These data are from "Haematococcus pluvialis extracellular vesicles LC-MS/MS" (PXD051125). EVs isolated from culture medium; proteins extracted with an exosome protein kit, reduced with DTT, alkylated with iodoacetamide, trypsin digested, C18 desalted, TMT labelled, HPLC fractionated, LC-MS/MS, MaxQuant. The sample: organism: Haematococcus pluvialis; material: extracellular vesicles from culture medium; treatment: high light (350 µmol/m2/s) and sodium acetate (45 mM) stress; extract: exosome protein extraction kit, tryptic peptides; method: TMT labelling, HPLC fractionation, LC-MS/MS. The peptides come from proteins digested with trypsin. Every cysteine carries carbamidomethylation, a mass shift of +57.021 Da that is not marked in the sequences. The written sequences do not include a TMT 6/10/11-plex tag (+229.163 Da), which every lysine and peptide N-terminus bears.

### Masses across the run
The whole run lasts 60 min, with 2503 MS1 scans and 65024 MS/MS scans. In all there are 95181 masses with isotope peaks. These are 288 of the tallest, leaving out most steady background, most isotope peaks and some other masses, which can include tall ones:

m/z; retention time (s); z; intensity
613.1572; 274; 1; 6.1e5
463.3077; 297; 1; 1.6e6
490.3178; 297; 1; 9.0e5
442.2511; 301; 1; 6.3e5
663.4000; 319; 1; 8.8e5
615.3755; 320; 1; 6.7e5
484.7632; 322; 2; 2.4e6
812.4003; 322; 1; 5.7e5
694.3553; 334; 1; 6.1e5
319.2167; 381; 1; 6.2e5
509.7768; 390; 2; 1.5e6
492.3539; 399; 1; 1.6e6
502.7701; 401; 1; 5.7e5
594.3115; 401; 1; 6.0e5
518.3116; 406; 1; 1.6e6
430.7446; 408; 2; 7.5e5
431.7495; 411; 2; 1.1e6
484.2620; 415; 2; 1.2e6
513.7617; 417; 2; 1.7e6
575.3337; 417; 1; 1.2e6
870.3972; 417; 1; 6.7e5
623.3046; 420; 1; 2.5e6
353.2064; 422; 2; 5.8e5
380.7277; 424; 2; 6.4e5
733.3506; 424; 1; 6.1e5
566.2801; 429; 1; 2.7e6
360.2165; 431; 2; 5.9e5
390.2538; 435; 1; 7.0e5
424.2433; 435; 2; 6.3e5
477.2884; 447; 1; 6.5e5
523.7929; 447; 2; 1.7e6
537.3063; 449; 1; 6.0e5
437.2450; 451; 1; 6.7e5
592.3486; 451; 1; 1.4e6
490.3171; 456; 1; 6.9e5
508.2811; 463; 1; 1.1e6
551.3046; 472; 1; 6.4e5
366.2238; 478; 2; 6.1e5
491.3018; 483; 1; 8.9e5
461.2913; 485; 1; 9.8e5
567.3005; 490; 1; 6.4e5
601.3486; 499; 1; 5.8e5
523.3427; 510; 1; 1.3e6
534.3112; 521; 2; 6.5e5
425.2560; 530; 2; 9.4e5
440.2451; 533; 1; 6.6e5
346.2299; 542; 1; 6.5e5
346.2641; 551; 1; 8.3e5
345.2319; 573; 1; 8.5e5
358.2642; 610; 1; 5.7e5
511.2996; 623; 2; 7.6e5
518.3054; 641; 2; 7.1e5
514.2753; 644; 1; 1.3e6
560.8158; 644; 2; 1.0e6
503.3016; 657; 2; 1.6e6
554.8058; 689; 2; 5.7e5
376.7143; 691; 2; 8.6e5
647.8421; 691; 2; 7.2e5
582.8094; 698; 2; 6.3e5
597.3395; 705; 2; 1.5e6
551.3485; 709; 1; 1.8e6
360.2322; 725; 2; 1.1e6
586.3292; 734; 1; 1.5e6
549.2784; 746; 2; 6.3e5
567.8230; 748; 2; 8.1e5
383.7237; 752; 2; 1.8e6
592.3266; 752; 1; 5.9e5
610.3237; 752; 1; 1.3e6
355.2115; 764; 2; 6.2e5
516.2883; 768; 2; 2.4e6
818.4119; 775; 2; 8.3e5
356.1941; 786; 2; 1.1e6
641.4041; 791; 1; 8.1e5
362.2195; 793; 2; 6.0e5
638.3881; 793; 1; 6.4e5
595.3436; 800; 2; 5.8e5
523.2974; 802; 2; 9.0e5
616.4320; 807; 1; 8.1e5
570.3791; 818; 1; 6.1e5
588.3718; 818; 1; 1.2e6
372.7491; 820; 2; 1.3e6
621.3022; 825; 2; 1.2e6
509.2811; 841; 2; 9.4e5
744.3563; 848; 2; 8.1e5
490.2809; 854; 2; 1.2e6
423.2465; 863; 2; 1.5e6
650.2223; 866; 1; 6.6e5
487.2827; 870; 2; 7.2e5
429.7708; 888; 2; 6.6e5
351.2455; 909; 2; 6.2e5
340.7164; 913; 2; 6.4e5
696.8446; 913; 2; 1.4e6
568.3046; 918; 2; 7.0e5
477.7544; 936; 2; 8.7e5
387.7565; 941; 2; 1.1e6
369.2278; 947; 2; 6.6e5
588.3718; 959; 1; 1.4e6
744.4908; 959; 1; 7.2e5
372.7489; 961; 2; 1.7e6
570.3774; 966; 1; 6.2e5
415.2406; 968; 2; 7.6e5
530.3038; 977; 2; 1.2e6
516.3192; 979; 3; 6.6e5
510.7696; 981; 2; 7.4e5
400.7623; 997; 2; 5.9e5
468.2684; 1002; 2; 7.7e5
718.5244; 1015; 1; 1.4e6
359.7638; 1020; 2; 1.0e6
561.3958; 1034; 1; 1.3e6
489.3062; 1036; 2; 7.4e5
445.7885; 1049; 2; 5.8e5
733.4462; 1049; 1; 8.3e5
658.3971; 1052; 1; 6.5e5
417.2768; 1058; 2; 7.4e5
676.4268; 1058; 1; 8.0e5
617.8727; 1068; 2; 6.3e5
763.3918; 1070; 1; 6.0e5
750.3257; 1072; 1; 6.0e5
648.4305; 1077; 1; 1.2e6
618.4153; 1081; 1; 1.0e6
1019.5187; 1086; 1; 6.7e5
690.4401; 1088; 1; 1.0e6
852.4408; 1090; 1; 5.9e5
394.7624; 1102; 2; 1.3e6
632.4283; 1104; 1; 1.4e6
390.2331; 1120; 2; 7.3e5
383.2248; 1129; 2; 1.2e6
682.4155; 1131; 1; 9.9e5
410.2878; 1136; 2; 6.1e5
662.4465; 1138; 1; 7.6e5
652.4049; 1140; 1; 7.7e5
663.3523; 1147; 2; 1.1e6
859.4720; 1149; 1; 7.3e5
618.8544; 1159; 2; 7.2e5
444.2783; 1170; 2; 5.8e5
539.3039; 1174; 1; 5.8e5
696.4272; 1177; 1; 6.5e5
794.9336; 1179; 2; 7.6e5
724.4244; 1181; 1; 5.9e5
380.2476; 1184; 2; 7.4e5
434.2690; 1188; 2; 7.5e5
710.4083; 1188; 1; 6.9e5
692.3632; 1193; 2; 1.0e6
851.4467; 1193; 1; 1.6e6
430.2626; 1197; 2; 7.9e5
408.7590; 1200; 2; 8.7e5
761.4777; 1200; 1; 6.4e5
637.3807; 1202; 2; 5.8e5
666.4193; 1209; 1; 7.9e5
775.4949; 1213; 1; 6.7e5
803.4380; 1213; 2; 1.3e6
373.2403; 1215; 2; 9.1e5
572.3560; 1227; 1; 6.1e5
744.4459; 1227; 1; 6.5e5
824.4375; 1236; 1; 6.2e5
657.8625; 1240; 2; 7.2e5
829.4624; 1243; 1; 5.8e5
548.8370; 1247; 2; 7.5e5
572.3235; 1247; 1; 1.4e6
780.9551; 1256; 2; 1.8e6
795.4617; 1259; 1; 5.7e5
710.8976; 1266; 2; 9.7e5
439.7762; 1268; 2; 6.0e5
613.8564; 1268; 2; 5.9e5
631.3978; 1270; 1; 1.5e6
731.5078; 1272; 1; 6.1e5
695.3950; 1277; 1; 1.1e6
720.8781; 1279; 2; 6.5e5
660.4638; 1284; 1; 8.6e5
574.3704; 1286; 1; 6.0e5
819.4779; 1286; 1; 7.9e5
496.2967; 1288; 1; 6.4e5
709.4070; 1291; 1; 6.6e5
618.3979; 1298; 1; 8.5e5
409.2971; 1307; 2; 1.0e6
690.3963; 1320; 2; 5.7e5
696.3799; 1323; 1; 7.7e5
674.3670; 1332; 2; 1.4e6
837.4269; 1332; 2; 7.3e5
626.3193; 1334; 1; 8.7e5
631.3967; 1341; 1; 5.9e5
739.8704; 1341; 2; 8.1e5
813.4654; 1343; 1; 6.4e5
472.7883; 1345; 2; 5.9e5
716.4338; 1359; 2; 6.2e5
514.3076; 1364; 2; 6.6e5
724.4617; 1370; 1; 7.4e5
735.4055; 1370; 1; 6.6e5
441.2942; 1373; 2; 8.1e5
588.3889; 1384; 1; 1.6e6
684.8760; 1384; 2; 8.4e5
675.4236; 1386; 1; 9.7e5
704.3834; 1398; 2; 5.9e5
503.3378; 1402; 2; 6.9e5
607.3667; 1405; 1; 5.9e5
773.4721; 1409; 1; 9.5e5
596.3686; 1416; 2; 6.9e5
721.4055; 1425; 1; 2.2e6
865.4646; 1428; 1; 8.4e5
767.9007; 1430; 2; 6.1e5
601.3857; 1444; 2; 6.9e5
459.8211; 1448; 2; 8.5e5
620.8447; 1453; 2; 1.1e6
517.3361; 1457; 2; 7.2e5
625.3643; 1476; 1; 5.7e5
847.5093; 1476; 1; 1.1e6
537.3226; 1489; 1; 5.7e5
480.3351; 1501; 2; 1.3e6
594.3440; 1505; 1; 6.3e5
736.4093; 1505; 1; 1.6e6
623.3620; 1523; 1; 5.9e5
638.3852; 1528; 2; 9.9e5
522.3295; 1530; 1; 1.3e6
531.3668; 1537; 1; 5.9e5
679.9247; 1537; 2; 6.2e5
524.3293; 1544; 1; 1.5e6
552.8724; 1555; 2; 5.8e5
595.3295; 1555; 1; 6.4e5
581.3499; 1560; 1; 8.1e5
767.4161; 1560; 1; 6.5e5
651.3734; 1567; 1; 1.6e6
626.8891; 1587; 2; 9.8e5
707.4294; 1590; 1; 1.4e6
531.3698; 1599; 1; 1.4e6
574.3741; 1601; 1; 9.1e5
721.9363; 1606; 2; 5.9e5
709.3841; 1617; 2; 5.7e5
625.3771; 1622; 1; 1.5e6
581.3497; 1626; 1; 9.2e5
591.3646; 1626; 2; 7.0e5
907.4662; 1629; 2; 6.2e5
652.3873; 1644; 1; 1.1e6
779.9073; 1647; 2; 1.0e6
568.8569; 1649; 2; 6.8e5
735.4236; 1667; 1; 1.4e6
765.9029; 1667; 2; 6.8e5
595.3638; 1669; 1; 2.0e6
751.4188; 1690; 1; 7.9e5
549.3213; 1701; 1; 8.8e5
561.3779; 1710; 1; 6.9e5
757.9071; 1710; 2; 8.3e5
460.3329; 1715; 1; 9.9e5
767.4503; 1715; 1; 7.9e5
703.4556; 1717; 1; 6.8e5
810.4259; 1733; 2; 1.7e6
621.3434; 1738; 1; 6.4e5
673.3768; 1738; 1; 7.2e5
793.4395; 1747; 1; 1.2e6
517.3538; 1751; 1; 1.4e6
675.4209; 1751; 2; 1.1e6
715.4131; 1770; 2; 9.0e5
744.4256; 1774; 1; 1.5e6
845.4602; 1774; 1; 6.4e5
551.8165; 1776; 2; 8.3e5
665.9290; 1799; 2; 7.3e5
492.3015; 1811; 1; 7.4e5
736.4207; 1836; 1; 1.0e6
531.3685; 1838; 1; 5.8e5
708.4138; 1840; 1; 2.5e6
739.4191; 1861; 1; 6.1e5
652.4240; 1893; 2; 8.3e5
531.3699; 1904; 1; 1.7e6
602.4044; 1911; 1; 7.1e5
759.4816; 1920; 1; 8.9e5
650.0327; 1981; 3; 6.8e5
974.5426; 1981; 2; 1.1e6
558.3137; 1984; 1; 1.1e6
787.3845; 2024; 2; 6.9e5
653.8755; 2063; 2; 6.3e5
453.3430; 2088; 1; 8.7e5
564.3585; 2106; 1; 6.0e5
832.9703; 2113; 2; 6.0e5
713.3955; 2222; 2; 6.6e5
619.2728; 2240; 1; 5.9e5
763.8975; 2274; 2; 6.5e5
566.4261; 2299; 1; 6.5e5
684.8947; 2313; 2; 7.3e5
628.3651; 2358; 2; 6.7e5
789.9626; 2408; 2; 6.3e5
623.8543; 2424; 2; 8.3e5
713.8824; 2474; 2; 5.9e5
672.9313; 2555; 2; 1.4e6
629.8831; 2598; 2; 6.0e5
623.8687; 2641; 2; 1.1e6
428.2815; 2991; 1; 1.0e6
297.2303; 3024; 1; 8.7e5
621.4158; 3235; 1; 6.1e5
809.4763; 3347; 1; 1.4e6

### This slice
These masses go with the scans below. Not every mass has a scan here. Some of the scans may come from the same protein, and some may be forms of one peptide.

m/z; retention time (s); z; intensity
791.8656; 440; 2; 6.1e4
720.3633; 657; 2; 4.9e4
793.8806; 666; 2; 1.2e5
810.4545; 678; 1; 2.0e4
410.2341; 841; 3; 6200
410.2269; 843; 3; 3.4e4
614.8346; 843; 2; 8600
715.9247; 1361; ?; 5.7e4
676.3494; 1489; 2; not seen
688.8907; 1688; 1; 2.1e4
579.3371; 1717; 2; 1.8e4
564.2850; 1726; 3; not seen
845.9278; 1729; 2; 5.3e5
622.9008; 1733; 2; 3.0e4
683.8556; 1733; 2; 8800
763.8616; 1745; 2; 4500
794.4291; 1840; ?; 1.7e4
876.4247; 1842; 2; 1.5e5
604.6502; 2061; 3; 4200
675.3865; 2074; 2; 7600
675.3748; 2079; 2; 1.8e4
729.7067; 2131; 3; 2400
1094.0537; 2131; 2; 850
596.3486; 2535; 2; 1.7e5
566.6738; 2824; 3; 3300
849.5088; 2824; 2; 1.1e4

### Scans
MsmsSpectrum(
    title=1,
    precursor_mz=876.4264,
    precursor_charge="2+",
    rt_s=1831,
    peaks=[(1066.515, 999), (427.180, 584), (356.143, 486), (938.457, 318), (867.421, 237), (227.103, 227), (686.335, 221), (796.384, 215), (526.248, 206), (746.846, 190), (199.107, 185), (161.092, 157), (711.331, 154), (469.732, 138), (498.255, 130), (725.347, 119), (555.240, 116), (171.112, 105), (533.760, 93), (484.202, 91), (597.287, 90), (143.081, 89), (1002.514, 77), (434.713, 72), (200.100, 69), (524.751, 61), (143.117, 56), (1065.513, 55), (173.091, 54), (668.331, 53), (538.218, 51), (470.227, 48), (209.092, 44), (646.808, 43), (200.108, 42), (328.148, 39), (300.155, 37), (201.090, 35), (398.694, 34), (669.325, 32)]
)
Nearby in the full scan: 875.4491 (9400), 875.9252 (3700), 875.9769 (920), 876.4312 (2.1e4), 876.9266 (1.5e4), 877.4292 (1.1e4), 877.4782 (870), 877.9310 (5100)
Proposed peptides:
#1 SM(+15.99)FGGAAAQPEEAVAA	good
Interpreted peaks: {"y2": 161.09, "y7": 686.34, "b4": 668.33, "b5": 725.35, "b6": 796.38, "b7": 867.42, "b8": 938.46, "b9": 1066.52, "y2-H2O": 143.08, "b9-CH4SO": 1002.51, "int EAV": 300.16, "int PEE": 356.14, "int PEEA": 427.18, "int QPEE": 484.20, "int PEEAV": 526.25, "int PEEAVA": 597.29}

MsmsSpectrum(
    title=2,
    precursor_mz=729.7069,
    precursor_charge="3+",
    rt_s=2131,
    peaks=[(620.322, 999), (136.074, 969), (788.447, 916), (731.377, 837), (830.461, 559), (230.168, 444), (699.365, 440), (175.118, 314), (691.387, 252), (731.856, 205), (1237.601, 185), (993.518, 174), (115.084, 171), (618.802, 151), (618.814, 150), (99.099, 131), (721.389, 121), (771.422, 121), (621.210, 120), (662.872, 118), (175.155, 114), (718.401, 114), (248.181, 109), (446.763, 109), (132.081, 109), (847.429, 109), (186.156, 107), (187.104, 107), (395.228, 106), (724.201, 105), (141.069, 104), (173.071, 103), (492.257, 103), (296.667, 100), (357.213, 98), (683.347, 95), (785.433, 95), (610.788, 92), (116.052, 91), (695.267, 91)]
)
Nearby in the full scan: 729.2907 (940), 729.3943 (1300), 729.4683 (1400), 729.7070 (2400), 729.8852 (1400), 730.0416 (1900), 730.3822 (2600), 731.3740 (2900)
Proposed peptides:
#1 FDQPLYNEYPNNSK	good
Interpreted peaks: {"y4": 691.39, "y5": 788.45, "b2": 492.26, "b3": 620.32, "b5": 830.46, "b6": 993.52, "y5-NH3": 771.42, "b4-H2O": 699.37, "immonium Y": 136.07, "cleaved tag": 230.17}

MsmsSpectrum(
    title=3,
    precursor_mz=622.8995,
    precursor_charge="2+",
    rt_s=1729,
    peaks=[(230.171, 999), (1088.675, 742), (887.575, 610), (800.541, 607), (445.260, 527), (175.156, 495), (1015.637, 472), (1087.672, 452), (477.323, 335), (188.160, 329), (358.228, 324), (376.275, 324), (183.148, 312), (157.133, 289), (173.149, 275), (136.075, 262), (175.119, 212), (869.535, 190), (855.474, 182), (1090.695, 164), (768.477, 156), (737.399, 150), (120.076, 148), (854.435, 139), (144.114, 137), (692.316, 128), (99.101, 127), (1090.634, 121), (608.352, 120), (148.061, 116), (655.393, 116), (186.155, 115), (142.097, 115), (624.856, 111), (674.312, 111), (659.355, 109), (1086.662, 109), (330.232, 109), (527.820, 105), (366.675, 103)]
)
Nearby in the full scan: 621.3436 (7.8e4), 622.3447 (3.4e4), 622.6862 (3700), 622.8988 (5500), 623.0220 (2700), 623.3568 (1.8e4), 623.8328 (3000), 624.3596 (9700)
Proposed peptides:
#1 QSPLLTK	fair
Interpreted peaks: {"y1": 376.28, "y2": 477.32, "y5": 800.54, "y6": 887.58, "b1": 358.23, "b2": 445.26, "b4": 655.39, "b5": 768.48, "b6": 869.54, "a1": 330.23, "cleaved tag": 230.17}

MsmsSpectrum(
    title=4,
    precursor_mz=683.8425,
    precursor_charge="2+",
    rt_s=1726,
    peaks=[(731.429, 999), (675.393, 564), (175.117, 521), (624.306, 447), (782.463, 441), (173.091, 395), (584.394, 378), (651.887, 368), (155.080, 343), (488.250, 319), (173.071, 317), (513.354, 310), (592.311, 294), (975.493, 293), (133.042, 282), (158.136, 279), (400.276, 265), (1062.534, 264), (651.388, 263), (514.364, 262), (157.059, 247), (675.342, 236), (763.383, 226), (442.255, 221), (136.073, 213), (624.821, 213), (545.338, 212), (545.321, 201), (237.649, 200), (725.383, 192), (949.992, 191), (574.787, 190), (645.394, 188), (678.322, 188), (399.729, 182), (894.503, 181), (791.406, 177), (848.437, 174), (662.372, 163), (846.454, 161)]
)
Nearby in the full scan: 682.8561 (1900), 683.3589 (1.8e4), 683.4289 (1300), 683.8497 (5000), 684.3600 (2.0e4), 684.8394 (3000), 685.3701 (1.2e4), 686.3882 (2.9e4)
Proposed peptides:
#1 GILAM(+15.99)DESNAT	firm
Interpreted peaks: {"b2": 400.28, "b3": 513.35, "b4": 584.39, "b5": 731.43, "b6": 846.45, "b7": 975.49, "b8": 1062.53, "y2-H2O": 173.09}

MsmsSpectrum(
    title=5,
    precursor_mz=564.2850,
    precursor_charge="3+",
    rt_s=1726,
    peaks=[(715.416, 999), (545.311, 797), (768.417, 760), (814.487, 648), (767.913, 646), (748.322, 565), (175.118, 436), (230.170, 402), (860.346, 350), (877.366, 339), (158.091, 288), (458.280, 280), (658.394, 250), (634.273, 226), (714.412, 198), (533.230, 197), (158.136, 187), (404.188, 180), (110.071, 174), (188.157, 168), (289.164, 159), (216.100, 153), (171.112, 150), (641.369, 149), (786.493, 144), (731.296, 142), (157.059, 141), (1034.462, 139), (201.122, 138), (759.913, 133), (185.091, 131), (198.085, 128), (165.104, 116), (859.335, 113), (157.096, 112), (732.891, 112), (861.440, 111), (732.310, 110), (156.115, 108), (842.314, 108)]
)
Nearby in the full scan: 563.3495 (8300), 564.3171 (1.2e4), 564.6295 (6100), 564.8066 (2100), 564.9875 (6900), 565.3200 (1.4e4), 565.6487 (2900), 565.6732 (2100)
Proposed peptides:
#1 LDSIGVENTEDNR	firm
Interpreted peaks: {"y1": 175.12, "y2": 289.16, "y3": 404.19, "y4": 533.23, "y5": 634.27, "y6": 748.32, "y7": 877.37, "b2": 458.28, "b3": 545.31, "b4": 658.39, "b5": 715.42, "b6": 814.49, "y1-NH3": 158.09, "y6-NH3": 731.30, "y7-NH3": 860.35, "a6": 786.49, "int GV": 157.10, "int IG": 171.11, "int SI": 201.12, "cleaved tag": 230.17}

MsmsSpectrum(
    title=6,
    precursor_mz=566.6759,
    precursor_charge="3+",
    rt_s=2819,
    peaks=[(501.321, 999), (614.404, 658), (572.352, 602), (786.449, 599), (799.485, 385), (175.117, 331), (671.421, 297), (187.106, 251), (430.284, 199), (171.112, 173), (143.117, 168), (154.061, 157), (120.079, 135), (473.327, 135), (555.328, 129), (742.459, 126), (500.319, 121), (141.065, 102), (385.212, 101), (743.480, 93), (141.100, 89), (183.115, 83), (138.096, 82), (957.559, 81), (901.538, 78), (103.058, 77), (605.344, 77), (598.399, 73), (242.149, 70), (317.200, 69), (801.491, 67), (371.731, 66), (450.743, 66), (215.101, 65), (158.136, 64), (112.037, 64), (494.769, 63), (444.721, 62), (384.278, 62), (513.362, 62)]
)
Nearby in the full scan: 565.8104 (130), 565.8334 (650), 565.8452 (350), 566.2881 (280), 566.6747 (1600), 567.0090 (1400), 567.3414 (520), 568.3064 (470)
Proposed peptides:
#1 SLALQGLDVGLVQR	firm
Interpreted peaks: {"y1": 175.12, "y5": 572.35, "y6": 671.42, "y7": 786.45, "b1": 317.20, "b2": 430.28, "b3": 501.32, "b4": 614.40, "b5": 742.46, "b6": 799.49, "y3-NH3": 385.21, "y5-NH3": 555.33, "a3": 473.33, "int GL-CO": 143.12, "int GL": 171.11, "int DV-CO": 187.11, "int DV": 215.10, "int LQ": 242.15}

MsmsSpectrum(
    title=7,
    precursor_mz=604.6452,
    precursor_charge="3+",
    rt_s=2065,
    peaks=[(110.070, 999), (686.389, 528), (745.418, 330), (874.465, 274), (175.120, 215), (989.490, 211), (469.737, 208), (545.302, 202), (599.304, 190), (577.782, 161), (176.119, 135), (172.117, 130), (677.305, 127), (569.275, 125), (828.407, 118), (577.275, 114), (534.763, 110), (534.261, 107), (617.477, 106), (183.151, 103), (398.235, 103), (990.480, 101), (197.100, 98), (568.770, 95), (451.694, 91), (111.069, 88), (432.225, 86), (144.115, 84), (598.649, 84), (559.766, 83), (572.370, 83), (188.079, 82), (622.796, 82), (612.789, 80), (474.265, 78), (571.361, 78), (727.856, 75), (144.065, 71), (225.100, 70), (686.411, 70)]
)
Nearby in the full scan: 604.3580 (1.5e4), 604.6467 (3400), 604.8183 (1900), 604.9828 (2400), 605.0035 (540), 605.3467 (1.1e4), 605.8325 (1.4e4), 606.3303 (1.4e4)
Proposed peptides:
#1 VLEDHDESIADALR	firm
Interpreted peaks: {"y1": 175.12, "y4": 474.27, "y5": 545.30, "y7": 745.42, "y8": 874.47, "y9": 989.49, "b3": 571.36, "b4": 686.39, "b6²⁺": 469.74, "b7²⁺": 534.26, "b8²⁺": 577.78, "y11-NH3²⁺": 612.79, "y12-NH3²⁺": 677.31, "b8-H2O²⁺": 568.77, "parent-H2O³⁺": 598.65, "immonium H": 110.07, "b7²⁺ iso1": 534.76, "b8-H2O²⁺ iso1": 569.28}

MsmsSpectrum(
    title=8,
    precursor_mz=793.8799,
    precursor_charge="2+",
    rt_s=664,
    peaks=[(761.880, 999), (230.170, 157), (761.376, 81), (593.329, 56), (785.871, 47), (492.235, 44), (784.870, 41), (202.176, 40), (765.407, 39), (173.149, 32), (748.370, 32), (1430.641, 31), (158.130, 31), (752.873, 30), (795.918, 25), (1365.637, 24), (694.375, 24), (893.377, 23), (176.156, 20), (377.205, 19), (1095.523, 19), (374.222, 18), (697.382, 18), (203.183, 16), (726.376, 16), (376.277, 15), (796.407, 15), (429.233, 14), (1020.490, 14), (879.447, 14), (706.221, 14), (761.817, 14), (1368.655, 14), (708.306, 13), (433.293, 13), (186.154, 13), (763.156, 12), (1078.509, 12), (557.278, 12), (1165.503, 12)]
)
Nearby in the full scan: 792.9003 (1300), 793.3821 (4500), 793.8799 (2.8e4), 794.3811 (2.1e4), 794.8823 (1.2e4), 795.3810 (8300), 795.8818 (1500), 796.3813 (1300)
Proposed peptides:
#1 M(+15.99)DESNATCGK	firm
Interpreted peaks: {"y1": 376.28, "y2": 433.29, "y3": 593.33, "y4": 694.38, "y5": 765.41, "y6": 879.45, "y8": 1095.52, "b1": 377.21, "b2": 492.24, "b4": 708.31, "b6": 893.38, "y8-NH3": 1078.51, "b3-CH4SO": 557.28, "parent-CH4SO²⁺": 761.88, "parent-H2O²⁺": 784.87, "cleaved tag": 230.17}

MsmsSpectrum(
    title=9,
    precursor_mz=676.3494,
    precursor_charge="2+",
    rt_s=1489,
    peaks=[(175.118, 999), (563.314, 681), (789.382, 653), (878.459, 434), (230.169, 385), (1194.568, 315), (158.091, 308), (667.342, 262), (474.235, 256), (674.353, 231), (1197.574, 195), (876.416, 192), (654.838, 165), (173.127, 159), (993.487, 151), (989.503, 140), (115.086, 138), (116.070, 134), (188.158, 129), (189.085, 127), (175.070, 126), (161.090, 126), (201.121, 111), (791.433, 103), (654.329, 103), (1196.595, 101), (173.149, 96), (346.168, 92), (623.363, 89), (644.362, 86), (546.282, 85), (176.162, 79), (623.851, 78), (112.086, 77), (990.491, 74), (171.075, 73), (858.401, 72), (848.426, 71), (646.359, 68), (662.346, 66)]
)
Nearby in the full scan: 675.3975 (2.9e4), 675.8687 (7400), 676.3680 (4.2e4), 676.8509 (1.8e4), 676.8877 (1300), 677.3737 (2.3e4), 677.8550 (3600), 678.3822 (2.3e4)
Proposed peptides:
#1 EDSIDSLTSR	firm
Interpreted peaks: {"y1": 175.12, "y5": 563.31, "y7": 791.43, "y8": 878.46, "y9": 993.49, "b2": 474.24, "b4": 674.35, "b5": 789.38, "b6": 876.42, "b7": 989.50, "y1-NH3": 158.09, "y3-NH3": 346.17, "y5-NH3": 546.28, "b6-H2O": 858.40, "a4": 646.36, "parent-H2O²⁺": 667.34, "int SI-CO": 173.13, "int SI": 201.12, "immonium R-NH3": 112.09, "cleaved tag": 230.17}

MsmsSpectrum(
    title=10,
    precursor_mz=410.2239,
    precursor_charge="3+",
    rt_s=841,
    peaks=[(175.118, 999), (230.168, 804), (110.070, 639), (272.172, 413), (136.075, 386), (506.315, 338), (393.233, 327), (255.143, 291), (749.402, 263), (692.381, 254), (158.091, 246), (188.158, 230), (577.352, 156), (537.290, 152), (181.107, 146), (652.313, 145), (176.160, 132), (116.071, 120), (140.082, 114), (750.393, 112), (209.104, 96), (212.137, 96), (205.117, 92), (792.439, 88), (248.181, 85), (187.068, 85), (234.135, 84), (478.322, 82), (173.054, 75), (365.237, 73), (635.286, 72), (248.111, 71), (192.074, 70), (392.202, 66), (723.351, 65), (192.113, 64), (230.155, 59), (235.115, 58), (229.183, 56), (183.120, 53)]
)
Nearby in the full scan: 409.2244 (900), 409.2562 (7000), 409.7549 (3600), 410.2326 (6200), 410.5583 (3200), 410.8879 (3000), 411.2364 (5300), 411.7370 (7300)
Proposed peptides:
#1 YLADGAHPR	firm
Interpreted peaks: {"y1": 175.12, "y2": 272.17, "y3²⁺": 205.12, "y5": 537.29, "y6": 652.31, "y7": 723.35, "b1": 393.23, "b2": 506.32, "b3": 577.35, "b4": 692.38, "b5": 749.40, "y1-NH3": 158.09, "y2-NH3": 255.14, "y3-NH3": 392.20, "y6-NH3": 635.29, "a1": 365.24, "a2": 478.32, "int DG": 173.05, "int AH-CO": 181.11, "int AH": 209.10, "immonium H": 110.07, "immonium Y": 136.08, "cleaved tag": 230.17}

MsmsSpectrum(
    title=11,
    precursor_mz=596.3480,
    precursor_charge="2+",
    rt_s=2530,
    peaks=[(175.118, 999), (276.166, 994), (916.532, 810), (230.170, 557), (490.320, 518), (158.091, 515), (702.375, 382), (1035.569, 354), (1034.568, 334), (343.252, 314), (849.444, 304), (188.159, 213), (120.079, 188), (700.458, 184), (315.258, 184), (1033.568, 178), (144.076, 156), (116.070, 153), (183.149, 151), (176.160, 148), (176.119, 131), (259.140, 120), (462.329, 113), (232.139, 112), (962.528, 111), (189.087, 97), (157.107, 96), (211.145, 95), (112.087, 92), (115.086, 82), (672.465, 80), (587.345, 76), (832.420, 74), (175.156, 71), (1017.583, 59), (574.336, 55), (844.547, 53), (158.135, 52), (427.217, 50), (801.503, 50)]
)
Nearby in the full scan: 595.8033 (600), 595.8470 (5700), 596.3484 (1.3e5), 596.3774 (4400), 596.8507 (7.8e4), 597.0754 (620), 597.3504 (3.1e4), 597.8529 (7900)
Proposed peptides:
#1 LFPLTDTR	firm
Interpreted peaks: {"y1": 175.12, "y2": 276.17, "y6": 702.38, "y7": 849.44, "b1": 343.25, "b2": 490.32, "b4": 700.46, "b5": 801.50, "b6": 916.53, "b7": 1017.58, "y1-H2O": 157.11, "y1-NH3": 158.09, "y2-NH3": 259.14, "y7-NH3": 832.42, "a1": 315.26, "a2": 462.33, "a4": 672.47, "parent-H2O²⁺": 587.35, "int PL-CO": 183.15, "int PL": 211.15, "int PLTD": 427.22, "immonium R-NH3": 112.09, "immonium F": 120.08, "cleaved tag": 230.17}

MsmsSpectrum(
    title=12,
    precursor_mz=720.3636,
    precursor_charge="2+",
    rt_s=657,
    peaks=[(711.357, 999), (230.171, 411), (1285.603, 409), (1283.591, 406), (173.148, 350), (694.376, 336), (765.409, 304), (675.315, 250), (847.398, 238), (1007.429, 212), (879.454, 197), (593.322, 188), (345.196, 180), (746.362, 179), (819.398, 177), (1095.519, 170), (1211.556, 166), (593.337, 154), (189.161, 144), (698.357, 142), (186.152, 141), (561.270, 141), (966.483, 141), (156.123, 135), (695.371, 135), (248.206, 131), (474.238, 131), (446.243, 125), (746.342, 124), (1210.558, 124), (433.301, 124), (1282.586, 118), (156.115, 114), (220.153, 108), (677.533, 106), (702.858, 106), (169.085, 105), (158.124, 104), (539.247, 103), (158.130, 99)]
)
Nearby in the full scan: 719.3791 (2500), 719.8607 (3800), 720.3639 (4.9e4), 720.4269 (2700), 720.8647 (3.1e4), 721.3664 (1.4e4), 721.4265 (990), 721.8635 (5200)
Relative to scan 8, this peptide measures about 147.03 Da lighter. The peaks in common include that scan's y2, y3, y4, y5, y6 and y8. Shifted by that mass: scan 8's b2 to 345.20 (b1 here), b4 to 561.27 (b3 here), b6 to 746.34 (b5 here).
Proposed peptides:
#1 DESNATCGK	firm
Interpreted peaks: {"y2": 433.30, "y3": 593.32, "y4": 694.38, "y5": 765.41, "y6": 879.45, "y7": 966.48, "y8": 1095.52, "b1": 345.20, "b2": 474.24, "b3": 561.27, "b4": 675.32, "b5": 746.34, "b6": 847.40, "b7": 1007.43, "a2": 446.24, "a6": 819.40, "parent-H2O²⁺": 711.36, "cleaved tag": 230.17}

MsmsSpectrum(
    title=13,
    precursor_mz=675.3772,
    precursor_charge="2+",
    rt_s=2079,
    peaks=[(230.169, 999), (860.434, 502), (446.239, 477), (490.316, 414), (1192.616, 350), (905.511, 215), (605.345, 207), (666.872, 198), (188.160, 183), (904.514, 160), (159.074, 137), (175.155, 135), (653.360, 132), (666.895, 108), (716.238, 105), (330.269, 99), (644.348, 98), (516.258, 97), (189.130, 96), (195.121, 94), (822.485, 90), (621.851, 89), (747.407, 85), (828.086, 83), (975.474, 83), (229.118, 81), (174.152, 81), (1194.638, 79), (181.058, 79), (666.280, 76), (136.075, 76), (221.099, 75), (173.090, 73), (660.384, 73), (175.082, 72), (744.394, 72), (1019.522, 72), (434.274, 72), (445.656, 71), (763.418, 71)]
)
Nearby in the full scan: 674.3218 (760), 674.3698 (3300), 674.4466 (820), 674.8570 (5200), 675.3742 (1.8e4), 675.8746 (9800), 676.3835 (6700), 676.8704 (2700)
Proposed peptides:
#1 TDWLDNK	good
Interpreted peaks: {"y2": 490.32, "y3": 605.35, "y5": 904.51, "y6": 1019.52, "b2": 446.24, "b5": 860.43, "parent-NH3²⁺": 666.87, "cleaved tag": 230.17}

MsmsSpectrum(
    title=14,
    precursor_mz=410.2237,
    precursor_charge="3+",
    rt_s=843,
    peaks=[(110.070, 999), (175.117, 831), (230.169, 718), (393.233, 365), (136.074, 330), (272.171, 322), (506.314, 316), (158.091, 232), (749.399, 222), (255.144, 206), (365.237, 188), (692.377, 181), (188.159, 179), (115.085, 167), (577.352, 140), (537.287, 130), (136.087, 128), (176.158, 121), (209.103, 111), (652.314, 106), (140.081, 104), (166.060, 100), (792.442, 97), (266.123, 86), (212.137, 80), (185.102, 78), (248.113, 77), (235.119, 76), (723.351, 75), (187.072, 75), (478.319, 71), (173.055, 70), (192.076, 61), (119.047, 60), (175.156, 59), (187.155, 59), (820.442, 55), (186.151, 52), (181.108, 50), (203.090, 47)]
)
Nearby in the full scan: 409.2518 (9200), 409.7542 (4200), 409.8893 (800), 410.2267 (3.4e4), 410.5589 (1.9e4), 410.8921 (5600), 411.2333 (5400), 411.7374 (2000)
Same precursor as scan 10 and at about the same time. Shared peaks include that scan's b3, b4, b5, y1, y2, y5, y6 and y7.
Proposed peptides:
#1 YLADGAHPR	firm
Interpreted peaks: {"y1": 175.12, "y2": 272.17, "y5": 537.29, "y6": 652.31, "y7": 723.35, "b1": 393.23, "b2": 506.31, "b3": 577.35, "b4": 692.38, "b5": 749.40, "b6": 820.44, "y1-NH3": 158.09, "y2-NH3": 255.14, "a1": 365.24, "a2": 478.32, "a6": 792.44, "int DG": 173.06, "int AH-CO": 181.11, "int AD": 187.07, "int AH": 209.10, "int HP": 235.12, "int GAH": 266.12, "immonium H": 110.07, "immonium Y": 136.07, "cleaved tag": 230.17}

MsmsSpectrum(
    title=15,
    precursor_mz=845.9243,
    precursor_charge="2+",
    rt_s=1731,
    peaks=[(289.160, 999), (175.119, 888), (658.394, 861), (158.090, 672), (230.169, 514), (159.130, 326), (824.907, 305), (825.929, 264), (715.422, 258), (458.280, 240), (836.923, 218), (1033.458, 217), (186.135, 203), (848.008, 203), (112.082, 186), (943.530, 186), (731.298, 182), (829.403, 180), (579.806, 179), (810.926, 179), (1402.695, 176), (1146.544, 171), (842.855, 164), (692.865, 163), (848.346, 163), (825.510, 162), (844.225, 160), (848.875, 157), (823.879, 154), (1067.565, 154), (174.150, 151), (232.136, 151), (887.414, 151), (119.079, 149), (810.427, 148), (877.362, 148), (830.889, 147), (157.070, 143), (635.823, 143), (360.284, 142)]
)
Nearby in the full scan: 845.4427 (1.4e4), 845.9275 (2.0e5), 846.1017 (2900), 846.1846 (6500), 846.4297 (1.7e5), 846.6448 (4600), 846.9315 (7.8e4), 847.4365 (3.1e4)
Same neutral mass as scan 5, in a different charge state and at about the same time. Shared peaks include that scan's b2, b4, b5, y1, y2 and y7.
Proposed peptides:
#1 LDSIGVENTEDNR	firm
Interpreted peaks: {"y1": 175.12, "y2": 289.16, "y7": 877.36, "y9": 1033.46, "y10": 1146.54, "b2": 458.28, "b4": 658.39, "b5": 715.42, "b7": 943.53, "b11": 1402.70, "y1-NH3": 158.09, "y6-NH3": 731.30, "parent-H2O²⁺": 836.92, "cleaved tag": 230.17}

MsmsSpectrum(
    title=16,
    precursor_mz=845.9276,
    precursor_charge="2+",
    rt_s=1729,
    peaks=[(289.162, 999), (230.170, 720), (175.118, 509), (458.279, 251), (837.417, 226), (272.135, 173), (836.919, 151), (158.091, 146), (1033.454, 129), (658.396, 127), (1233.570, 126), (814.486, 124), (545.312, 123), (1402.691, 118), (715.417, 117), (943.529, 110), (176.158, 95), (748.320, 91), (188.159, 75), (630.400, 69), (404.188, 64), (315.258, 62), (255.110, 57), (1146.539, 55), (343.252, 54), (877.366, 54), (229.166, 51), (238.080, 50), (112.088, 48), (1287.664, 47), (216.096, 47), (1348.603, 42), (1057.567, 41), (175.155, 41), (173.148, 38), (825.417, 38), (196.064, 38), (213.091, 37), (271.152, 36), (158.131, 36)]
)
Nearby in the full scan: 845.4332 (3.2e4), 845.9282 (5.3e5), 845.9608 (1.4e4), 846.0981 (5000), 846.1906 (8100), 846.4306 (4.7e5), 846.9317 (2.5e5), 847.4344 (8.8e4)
Same precursor as scan 15 and at about the same time. Recurring here: scan 15's b5, b7, b11, y1, y2, y7, y9 and y10.
Proposed peptides:
#1 LDSIGVENTEDNR	firm
Interpreted peaks: {"y1": 175.12, "y2": 289.16, "y3": 404.19, "y6": 748.32, "y7": 877.37, "y9": 1033.45, "y10": 1146.54, "y11": 1233.57, "y12": 1348.60, "b1": 343.25, "b2": 458.28, "b3": 545.31, "b4": 658.40, "b5": 715.42, "b6": 814.49, "b7": 943.53, "b8": 1057.57, "b10": 1287.66, "b11": 1402.69, "y1-NH3": 158.09, "y2-H2O": 271.15, "y2-NH3": 272.14, "a1": 315.26, "a4": 630.40, "parent-H2O²⁺": 836.92, "parent-NH3²⁺": 837.42, "int NT": 216.10, "immonium R-NH3": 112.09, "cleaved tag": 230.17}

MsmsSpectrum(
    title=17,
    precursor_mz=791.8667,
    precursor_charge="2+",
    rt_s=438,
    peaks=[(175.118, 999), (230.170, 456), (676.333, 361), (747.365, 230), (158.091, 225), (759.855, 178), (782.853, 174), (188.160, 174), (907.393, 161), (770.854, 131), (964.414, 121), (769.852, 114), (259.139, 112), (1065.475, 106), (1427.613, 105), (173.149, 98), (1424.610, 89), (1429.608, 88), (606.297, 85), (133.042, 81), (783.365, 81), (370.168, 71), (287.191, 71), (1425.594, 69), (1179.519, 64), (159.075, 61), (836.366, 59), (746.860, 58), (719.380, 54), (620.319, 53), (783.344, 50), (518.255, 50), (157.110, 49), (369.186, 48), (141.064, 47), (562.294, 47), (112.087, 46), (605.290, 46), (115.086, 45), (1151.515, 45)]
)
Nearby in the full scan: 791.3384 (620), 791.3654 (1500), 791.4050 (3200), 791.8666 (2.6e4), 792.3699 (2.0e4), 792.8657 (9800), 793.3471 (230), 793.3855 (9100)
Proposed peptides:
#1 GACSAACGGGTQTR	firm
Interpreted peaks: {"y1": 175.12, "y5": 562.29, "y8": 836.37, "y11": 1065.48, "b1": 287.19, "b3": 518.26, "b4": 605.29, "b5": 676.33, "b6": 747.37, "b7": 907.39, "b8": 964.41, "b11": 1179.52, "y1-H2O": 157.11, "y1-NH3": 158.09, "y2-NH3": 259.14, "a11": 1151.52, "parent-H2O²⁺": 782.85, "parent-NH3²⁺": 783.34, "int SA-H2O": 141.06, "int SA": 159.08, "immonium R-NH3": 112.09, "immonium C(cam)": 133.04, "cleaved tag": 230.17}

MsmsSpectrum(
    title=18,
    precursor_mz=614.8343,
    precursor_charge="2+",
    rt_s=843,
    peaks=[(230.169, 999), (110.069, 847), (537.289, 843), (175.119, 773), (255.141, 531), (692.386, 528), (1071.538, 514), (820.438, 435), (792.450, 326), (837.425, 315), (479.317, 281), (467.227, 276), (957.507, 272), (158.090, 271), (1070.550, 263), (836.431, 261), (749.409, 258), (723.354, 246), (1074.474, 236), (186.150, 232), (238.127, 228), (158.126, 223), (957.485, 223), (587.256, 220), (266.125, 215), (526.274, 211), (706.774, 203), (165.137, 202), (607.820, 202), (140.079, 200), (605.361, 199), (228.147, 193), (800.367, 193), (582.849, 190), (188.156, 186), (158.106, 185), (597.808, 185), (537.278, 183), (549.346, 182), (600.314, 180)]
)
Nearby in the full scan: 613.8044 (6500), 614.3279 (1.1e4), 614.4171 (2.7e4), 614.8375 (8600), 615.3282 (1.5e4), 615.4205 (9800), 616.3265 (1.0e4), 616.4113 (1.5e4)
The same neutral mass as scan 10, at another charge and at about the same time. Recurring here: that scan's b4, b5, y1, y5 and y7.
Proposed peptides:
#1 YLADGAHPR	firm
Interpreted peaks: {"y1": 175.12, "y5": 537.29, "y7": 723.35, "y8": 836.43, "b4": 692.39, "b5": 749.41, "b6": 820.44, "b7": 957.51, "y1-NH3": 158.09, "y2-NH3": 255.14, "a6": 792.45, "int GAH": 266.13, "immonium H": 110.07, "cleaved tag": 230.17}

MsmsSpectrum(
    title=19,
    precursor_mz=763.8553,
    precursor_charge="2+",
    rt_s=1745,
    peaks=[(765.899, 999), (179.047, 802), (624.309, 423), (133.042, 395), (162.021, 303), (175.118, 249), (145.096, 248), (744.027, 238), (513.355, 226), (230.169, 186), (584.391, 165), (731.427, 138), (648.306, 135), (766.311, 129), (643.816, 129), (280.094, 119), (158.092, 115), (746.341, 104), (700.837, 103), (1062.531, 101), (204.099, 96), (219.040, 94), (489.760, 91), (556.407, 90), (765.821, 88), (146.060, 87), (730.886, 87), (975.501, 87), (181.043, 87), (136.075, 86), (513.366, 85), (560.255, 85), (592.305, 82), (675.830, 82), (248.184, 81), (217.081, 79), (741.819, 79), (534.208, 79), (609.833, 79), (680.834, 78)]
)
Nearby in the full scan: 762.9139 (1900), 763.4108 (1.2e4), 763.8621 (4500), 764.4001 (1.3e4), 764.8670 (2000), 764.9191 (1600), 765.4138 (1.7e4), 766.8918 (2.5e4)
Relative to scan 4, this peptide measures about 160.03 Da heavier. Recurring here: scan 4's b3, b4, b5, b7 and b8.
Proposed peptides:
#1 GILAM(+15.99)DESNATC	firm
Interpreted peaks: {"y1": 179.05, "y2": 280.09, "b3": 513.36, "b4": 584.39, "b5": 731.43, "b7": 975.50, "b8": 1062.53, "immonium C(cam)": 133.04, "cleaved tag": 230.17}

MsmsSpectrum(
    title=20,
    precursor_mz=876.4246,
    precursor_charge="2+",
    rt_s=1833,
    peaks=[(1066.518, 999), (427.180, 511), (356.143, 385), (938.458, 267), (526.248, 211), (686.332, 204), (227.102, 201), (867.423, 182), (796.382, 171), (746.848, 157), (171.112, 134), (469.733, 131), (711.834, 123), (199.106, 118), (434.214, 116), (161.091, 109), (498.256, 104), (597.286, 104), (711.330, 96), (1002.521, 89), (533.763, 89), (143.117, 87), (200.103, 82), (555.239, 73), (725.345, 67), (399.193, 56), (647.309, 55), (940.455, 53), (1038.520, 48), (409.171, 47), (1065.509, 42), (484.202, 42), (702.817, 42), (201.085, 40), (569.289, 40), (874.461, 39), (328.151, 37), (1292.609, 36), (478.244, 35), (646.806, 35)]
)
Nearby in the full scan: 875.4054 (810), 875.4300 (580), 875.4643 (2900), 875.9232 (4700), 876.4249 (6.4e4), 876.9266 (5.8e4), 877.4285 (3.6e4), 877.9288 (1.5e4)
The same precursor as scan 1 and at about the same time. Recurring here: that scan's b5, b6, b7, b8, b9, y2 and y7.
Proposed peptides:
#1 SM(+15.99)FGGAAAQPEEAVAA	good
Interpreted peaks: {"y2": 161.09, "y7": 686.33, "b5": 725.35, "b6": 796.38, "b7": 867.42, "b8": 938.46, "b9": 1066.52, "b11": 1292.61, "b8-CH4SO": 874.46, "b9-CH4SO": 1002.52, "a9": 1038.52, "int GAA": 200.10, "int PEE": 356.14, "int PEEA": 427.18, "int QPEE": 484.20, "int PEEAV": 526.25, "int PEEAVA": 597.29}

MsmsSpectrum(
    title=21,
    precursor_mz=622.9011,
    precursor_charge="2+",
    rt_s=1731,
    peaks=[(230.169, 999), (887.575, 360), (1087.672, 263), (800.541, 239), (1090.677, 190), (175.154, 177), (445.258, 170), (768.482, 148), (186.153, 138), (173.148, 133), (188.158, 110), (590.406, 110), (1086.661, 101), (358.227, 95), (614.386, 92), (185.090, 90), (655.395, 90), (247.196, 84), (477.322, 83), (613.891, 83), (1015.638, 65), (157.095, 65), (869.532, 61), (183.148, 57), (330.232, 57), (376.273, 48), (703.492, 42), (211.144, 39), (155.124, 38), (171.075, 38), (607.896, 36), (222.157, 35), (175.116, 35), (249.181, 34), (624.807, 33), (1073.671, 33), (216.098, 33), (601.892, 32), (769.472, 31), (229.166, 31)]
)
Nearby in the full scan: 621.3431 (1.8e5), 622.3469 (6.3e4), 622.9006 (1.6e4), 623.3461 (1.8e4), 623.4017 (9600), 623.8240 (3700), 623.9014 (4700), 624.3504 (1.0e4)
Proposed peptides:
#1 QSPLLTK	good
Interpreted peaks: {"y1": 376.27, "y2": 477.32, "y3": 590.41, "y4": 703.49, "y5": 800.54, "y6": 887.58, "b1": 358.23, "b2": 445.26, "b4": 655.40, "b5": 768.48, "b6": 869.53, "a1": 330.23, "parent-H2O²⁺": 613.89, "parent-NH3²⁺": 614.39, "cleaved tag": 230.17}

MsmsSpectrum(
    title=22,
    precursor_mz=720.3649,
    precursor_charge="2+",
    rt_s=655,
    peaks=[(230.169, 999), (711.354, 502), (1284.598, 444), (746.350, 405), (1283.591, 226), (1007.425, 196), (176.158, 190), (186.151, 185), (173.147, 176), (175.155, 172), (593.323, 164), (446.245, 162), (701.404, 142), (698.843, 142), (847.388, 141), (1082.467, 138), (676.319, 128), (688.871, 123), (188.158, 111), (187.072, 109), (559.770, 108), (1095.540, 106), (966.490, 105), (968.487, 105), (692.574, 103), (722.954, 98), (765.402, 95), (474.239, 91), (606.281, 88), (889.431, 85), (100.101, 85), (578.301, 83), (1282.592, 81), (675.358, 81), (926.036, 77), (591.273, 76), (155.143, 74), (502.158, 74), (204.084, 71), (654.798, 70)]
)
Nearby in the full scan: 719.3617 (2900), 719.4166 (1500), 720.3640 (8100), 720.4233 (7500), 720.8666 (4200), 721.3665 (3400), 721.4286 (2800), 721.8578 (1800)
The same precursor as scan 12 and at about the same time. Shared peaks include that scan's b2, b5, b6, b7, y3, y5, y7 and y8.
Proposed peptides:
#1 DESNATCGK	firm
Interpreted peaks: {"y3": 593.32, "y5": 765.40, "y7": 966.49, "y8": 1095.54, "b2": 474.24, "b5": 746.35, "b6": 847.39, "b7": 1007.43, "a2": 446.25, "parent-H2O²⁺": 711.35, "cleaved tag": 230.17}

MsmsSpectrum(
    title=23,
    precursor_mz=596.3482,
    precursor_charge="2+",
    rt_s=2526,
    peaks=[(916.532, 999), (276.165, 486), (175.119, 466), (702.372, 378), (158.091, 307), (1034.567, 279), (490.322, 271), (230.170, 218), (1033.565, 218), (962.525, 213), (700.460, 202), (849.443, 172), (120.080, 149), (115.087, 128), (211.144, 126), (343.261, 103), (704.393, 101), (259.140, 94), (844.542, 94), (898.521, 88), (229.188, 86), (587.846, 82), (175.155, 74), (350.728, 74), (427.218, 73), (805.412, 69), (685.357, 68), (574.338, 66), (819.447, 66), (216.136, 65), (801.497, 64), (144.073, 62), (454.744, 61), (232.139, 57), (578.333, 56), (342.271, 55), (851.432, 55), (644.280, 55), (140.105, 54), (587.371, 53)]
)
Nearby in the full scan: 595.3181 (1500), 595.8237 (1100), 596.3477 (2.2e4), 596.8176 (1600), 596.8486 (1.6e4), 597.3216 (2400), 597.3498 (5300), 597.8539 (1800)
Same precursor as scan 11 and at about the same time. The peaks in common include scan 11's b2, b4, b5, b6, y1, y2, y6 and y7.
Proposed peptides:
#1 LFPLTDTR	firm
Interpreted peaks: {"y1": 175.12, "y2": 276.17, "y6": 702.37, "y7": 849.44, "b1": 343.26, "b2": 490.32, "b3": 587.37, "b4": 700.46, "b5": 801.50, "b6": 916.53, "y1-NH3": 158.09, "y2-NH3": 259.14, "y6-NH3": 685.36, "b6-H2O": 898.52, "parent-NH3²⁺": 587.85, "int PL": 211.14, "int PLTD": 427.22, "immonium F": 120.08, "cleaved tag": 230.17}

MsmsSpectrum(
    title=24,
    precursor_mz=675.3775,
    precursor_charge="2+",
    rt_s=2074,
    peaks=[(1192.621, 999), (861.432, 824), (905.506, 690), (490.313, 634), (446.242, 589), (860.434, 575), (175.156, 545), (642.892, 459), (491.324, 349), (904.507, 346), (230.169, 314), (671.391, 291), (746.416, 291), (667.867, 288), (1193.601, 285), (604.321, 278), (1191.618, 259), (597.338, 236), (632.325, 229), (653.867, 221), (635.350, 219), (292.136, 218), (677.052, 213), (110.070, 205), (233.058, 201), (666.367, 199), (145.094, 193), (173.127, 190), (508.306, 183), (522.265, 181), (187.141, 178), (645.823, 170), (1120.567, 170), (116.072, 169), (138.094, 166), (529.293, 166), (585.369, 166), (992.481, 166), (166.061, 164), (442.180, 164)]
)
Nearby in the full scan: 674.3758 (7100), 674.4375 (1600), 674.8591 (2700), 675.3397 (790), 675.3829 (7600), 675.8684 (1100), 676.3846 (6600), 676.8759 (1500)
Same precursor as scan 13 and at about the same time. Recurring here: that scan's b2, b5, y2 and y5.
Proposed peptides:
#1 TDWLDNK	fair
Interpreted peaks: {"y2": 490.31, "y5": 904.51, "b2": 446.24, "b3": 632.33, "b5": 860.43, "a3": 604.32, "parent-H2O²⁺": 666.37, "cleaved tag": 230.17}

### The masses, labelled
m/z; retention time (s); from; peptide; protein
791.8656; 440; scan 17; GACSAACGGGTQTR; A disintegrin and metalloproteinase with thrombospondin motifs 13 (A0A699ZJ41)
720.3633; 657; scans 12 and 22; DESNATCGK; fructose-bisphosphate aldolase (A0A6A0AJL3)
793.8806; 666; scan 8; M(+15.99)DESNATCGK; fructose-bisphosphate aldolase (A0A6A0AJL3)
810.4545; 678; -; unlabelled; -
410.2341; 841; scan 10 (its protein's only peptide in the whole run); YLADGAHPR; T-complex 1 subunit zeta (A0A6A0A165) (rests on one peptide)
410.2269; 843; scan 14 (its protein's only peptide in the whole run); YLADGAHPR; T-complex 1 subunit zeta (A0A6A0A165) (rests on one peptide)
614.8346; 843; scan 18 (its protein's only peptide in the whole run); YLADGAHPR; T-complex 1 subunit zeta (A0A6A0A165) (rests on one peptide)
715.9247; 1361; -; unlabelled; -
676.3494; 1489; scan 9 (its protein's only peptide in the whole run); EDSIDSLTSR; APH domain-containing protein (A0A699YHA7) (rests on one peptide)
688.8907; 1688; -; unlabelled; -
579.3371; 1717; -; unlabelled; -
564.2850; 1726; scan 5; LDSIGVENTEDNR; fructose-bisphosphate aldolase (A0A6A0AJL3)
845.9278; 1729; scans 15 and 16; LDSIGVENTEDNR; fructose-bisphosphate aldolase (A0A6A0AJL3)
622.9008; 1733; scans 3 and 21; QSPLLTK; 40S ribosomal protein S17 (A0A699ZME7)
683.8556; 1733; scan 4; GILAM(+15.99)DESNAT; fructose-bisphosphate aldolase (A0A6A0AJL3)
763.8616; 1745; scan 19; GILAM(+15.99)DESNATC; fructose-bisphosphate aldolase (A0A6A0AJL3)
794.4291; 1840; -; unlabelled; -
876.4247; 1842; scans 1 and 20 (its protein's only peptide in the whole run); SM(+15.99)FGGAAAQPEEAVAA; Large ribosomal subunit protein uL4c (A0A699Z8M5) (rests on one peptide)
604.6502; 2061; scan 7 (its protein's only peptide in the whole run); VLEDHDESIADALR; Uncharacterized protein LOC107419784 (A0A699ZUT9) (rests on one peptide)
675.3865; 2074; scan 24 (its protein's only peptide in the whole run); TDWLDNK (uncertain); Peptidyl-prolyl cis-trans isomerase (A0A699ZYS5), if the peptide is right (rests on one peptide)
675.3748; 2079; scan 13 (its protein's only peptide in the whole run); TDWLDNK; Peptidyl-prolyl cis-trans isomerase (A0A699ZYS5) (rests on one peptide)
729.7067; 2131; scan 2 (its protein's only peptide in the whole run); FDQPLYNEYPNNSK; ycf1b (rests on one peptide)
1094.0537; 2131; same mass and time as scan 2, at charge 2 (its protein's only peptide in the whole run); FDQPLYNEYPNNSK; ycf1b (rests on one peptide)
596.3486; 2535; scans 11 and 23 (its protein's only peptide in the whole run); LFPLTDTR; glucose-1-phosphate adenylyltransferase (A0A699ZF61) (rests on one peptide)
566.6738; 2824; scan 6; SLALQGLDVGLVQR; A disintegrin and metalloproteinase with thrombospondin motifs 13 (A0A699ZJ41)
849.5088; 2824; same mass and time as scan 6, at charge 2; SLALQGLDVGLVQR; A disintegrin and metalloproteinase with thrombospondin motifs 13 (A0A699ZJ41)

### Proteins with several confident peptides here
- Scans 4, 5, 8, 12, 15, 16, 19 and 22: 5 peptides of fructose-bisphosphate aldolase (HaLaN_32453, A0A6A0AJL3, Haematococcus lacustris). These scans cover residues 46-59 and 61-73 of its 121 residues.
- Scans 6 and 17: 2 peptides of A disintegrin and metalloproteinase with thrombospondin motifs 13 (HaLaN_19770, A0A699ZJ41, Haematococcus lacustris). These scans cover residues 21-34 and 266-279 of its 312 residues.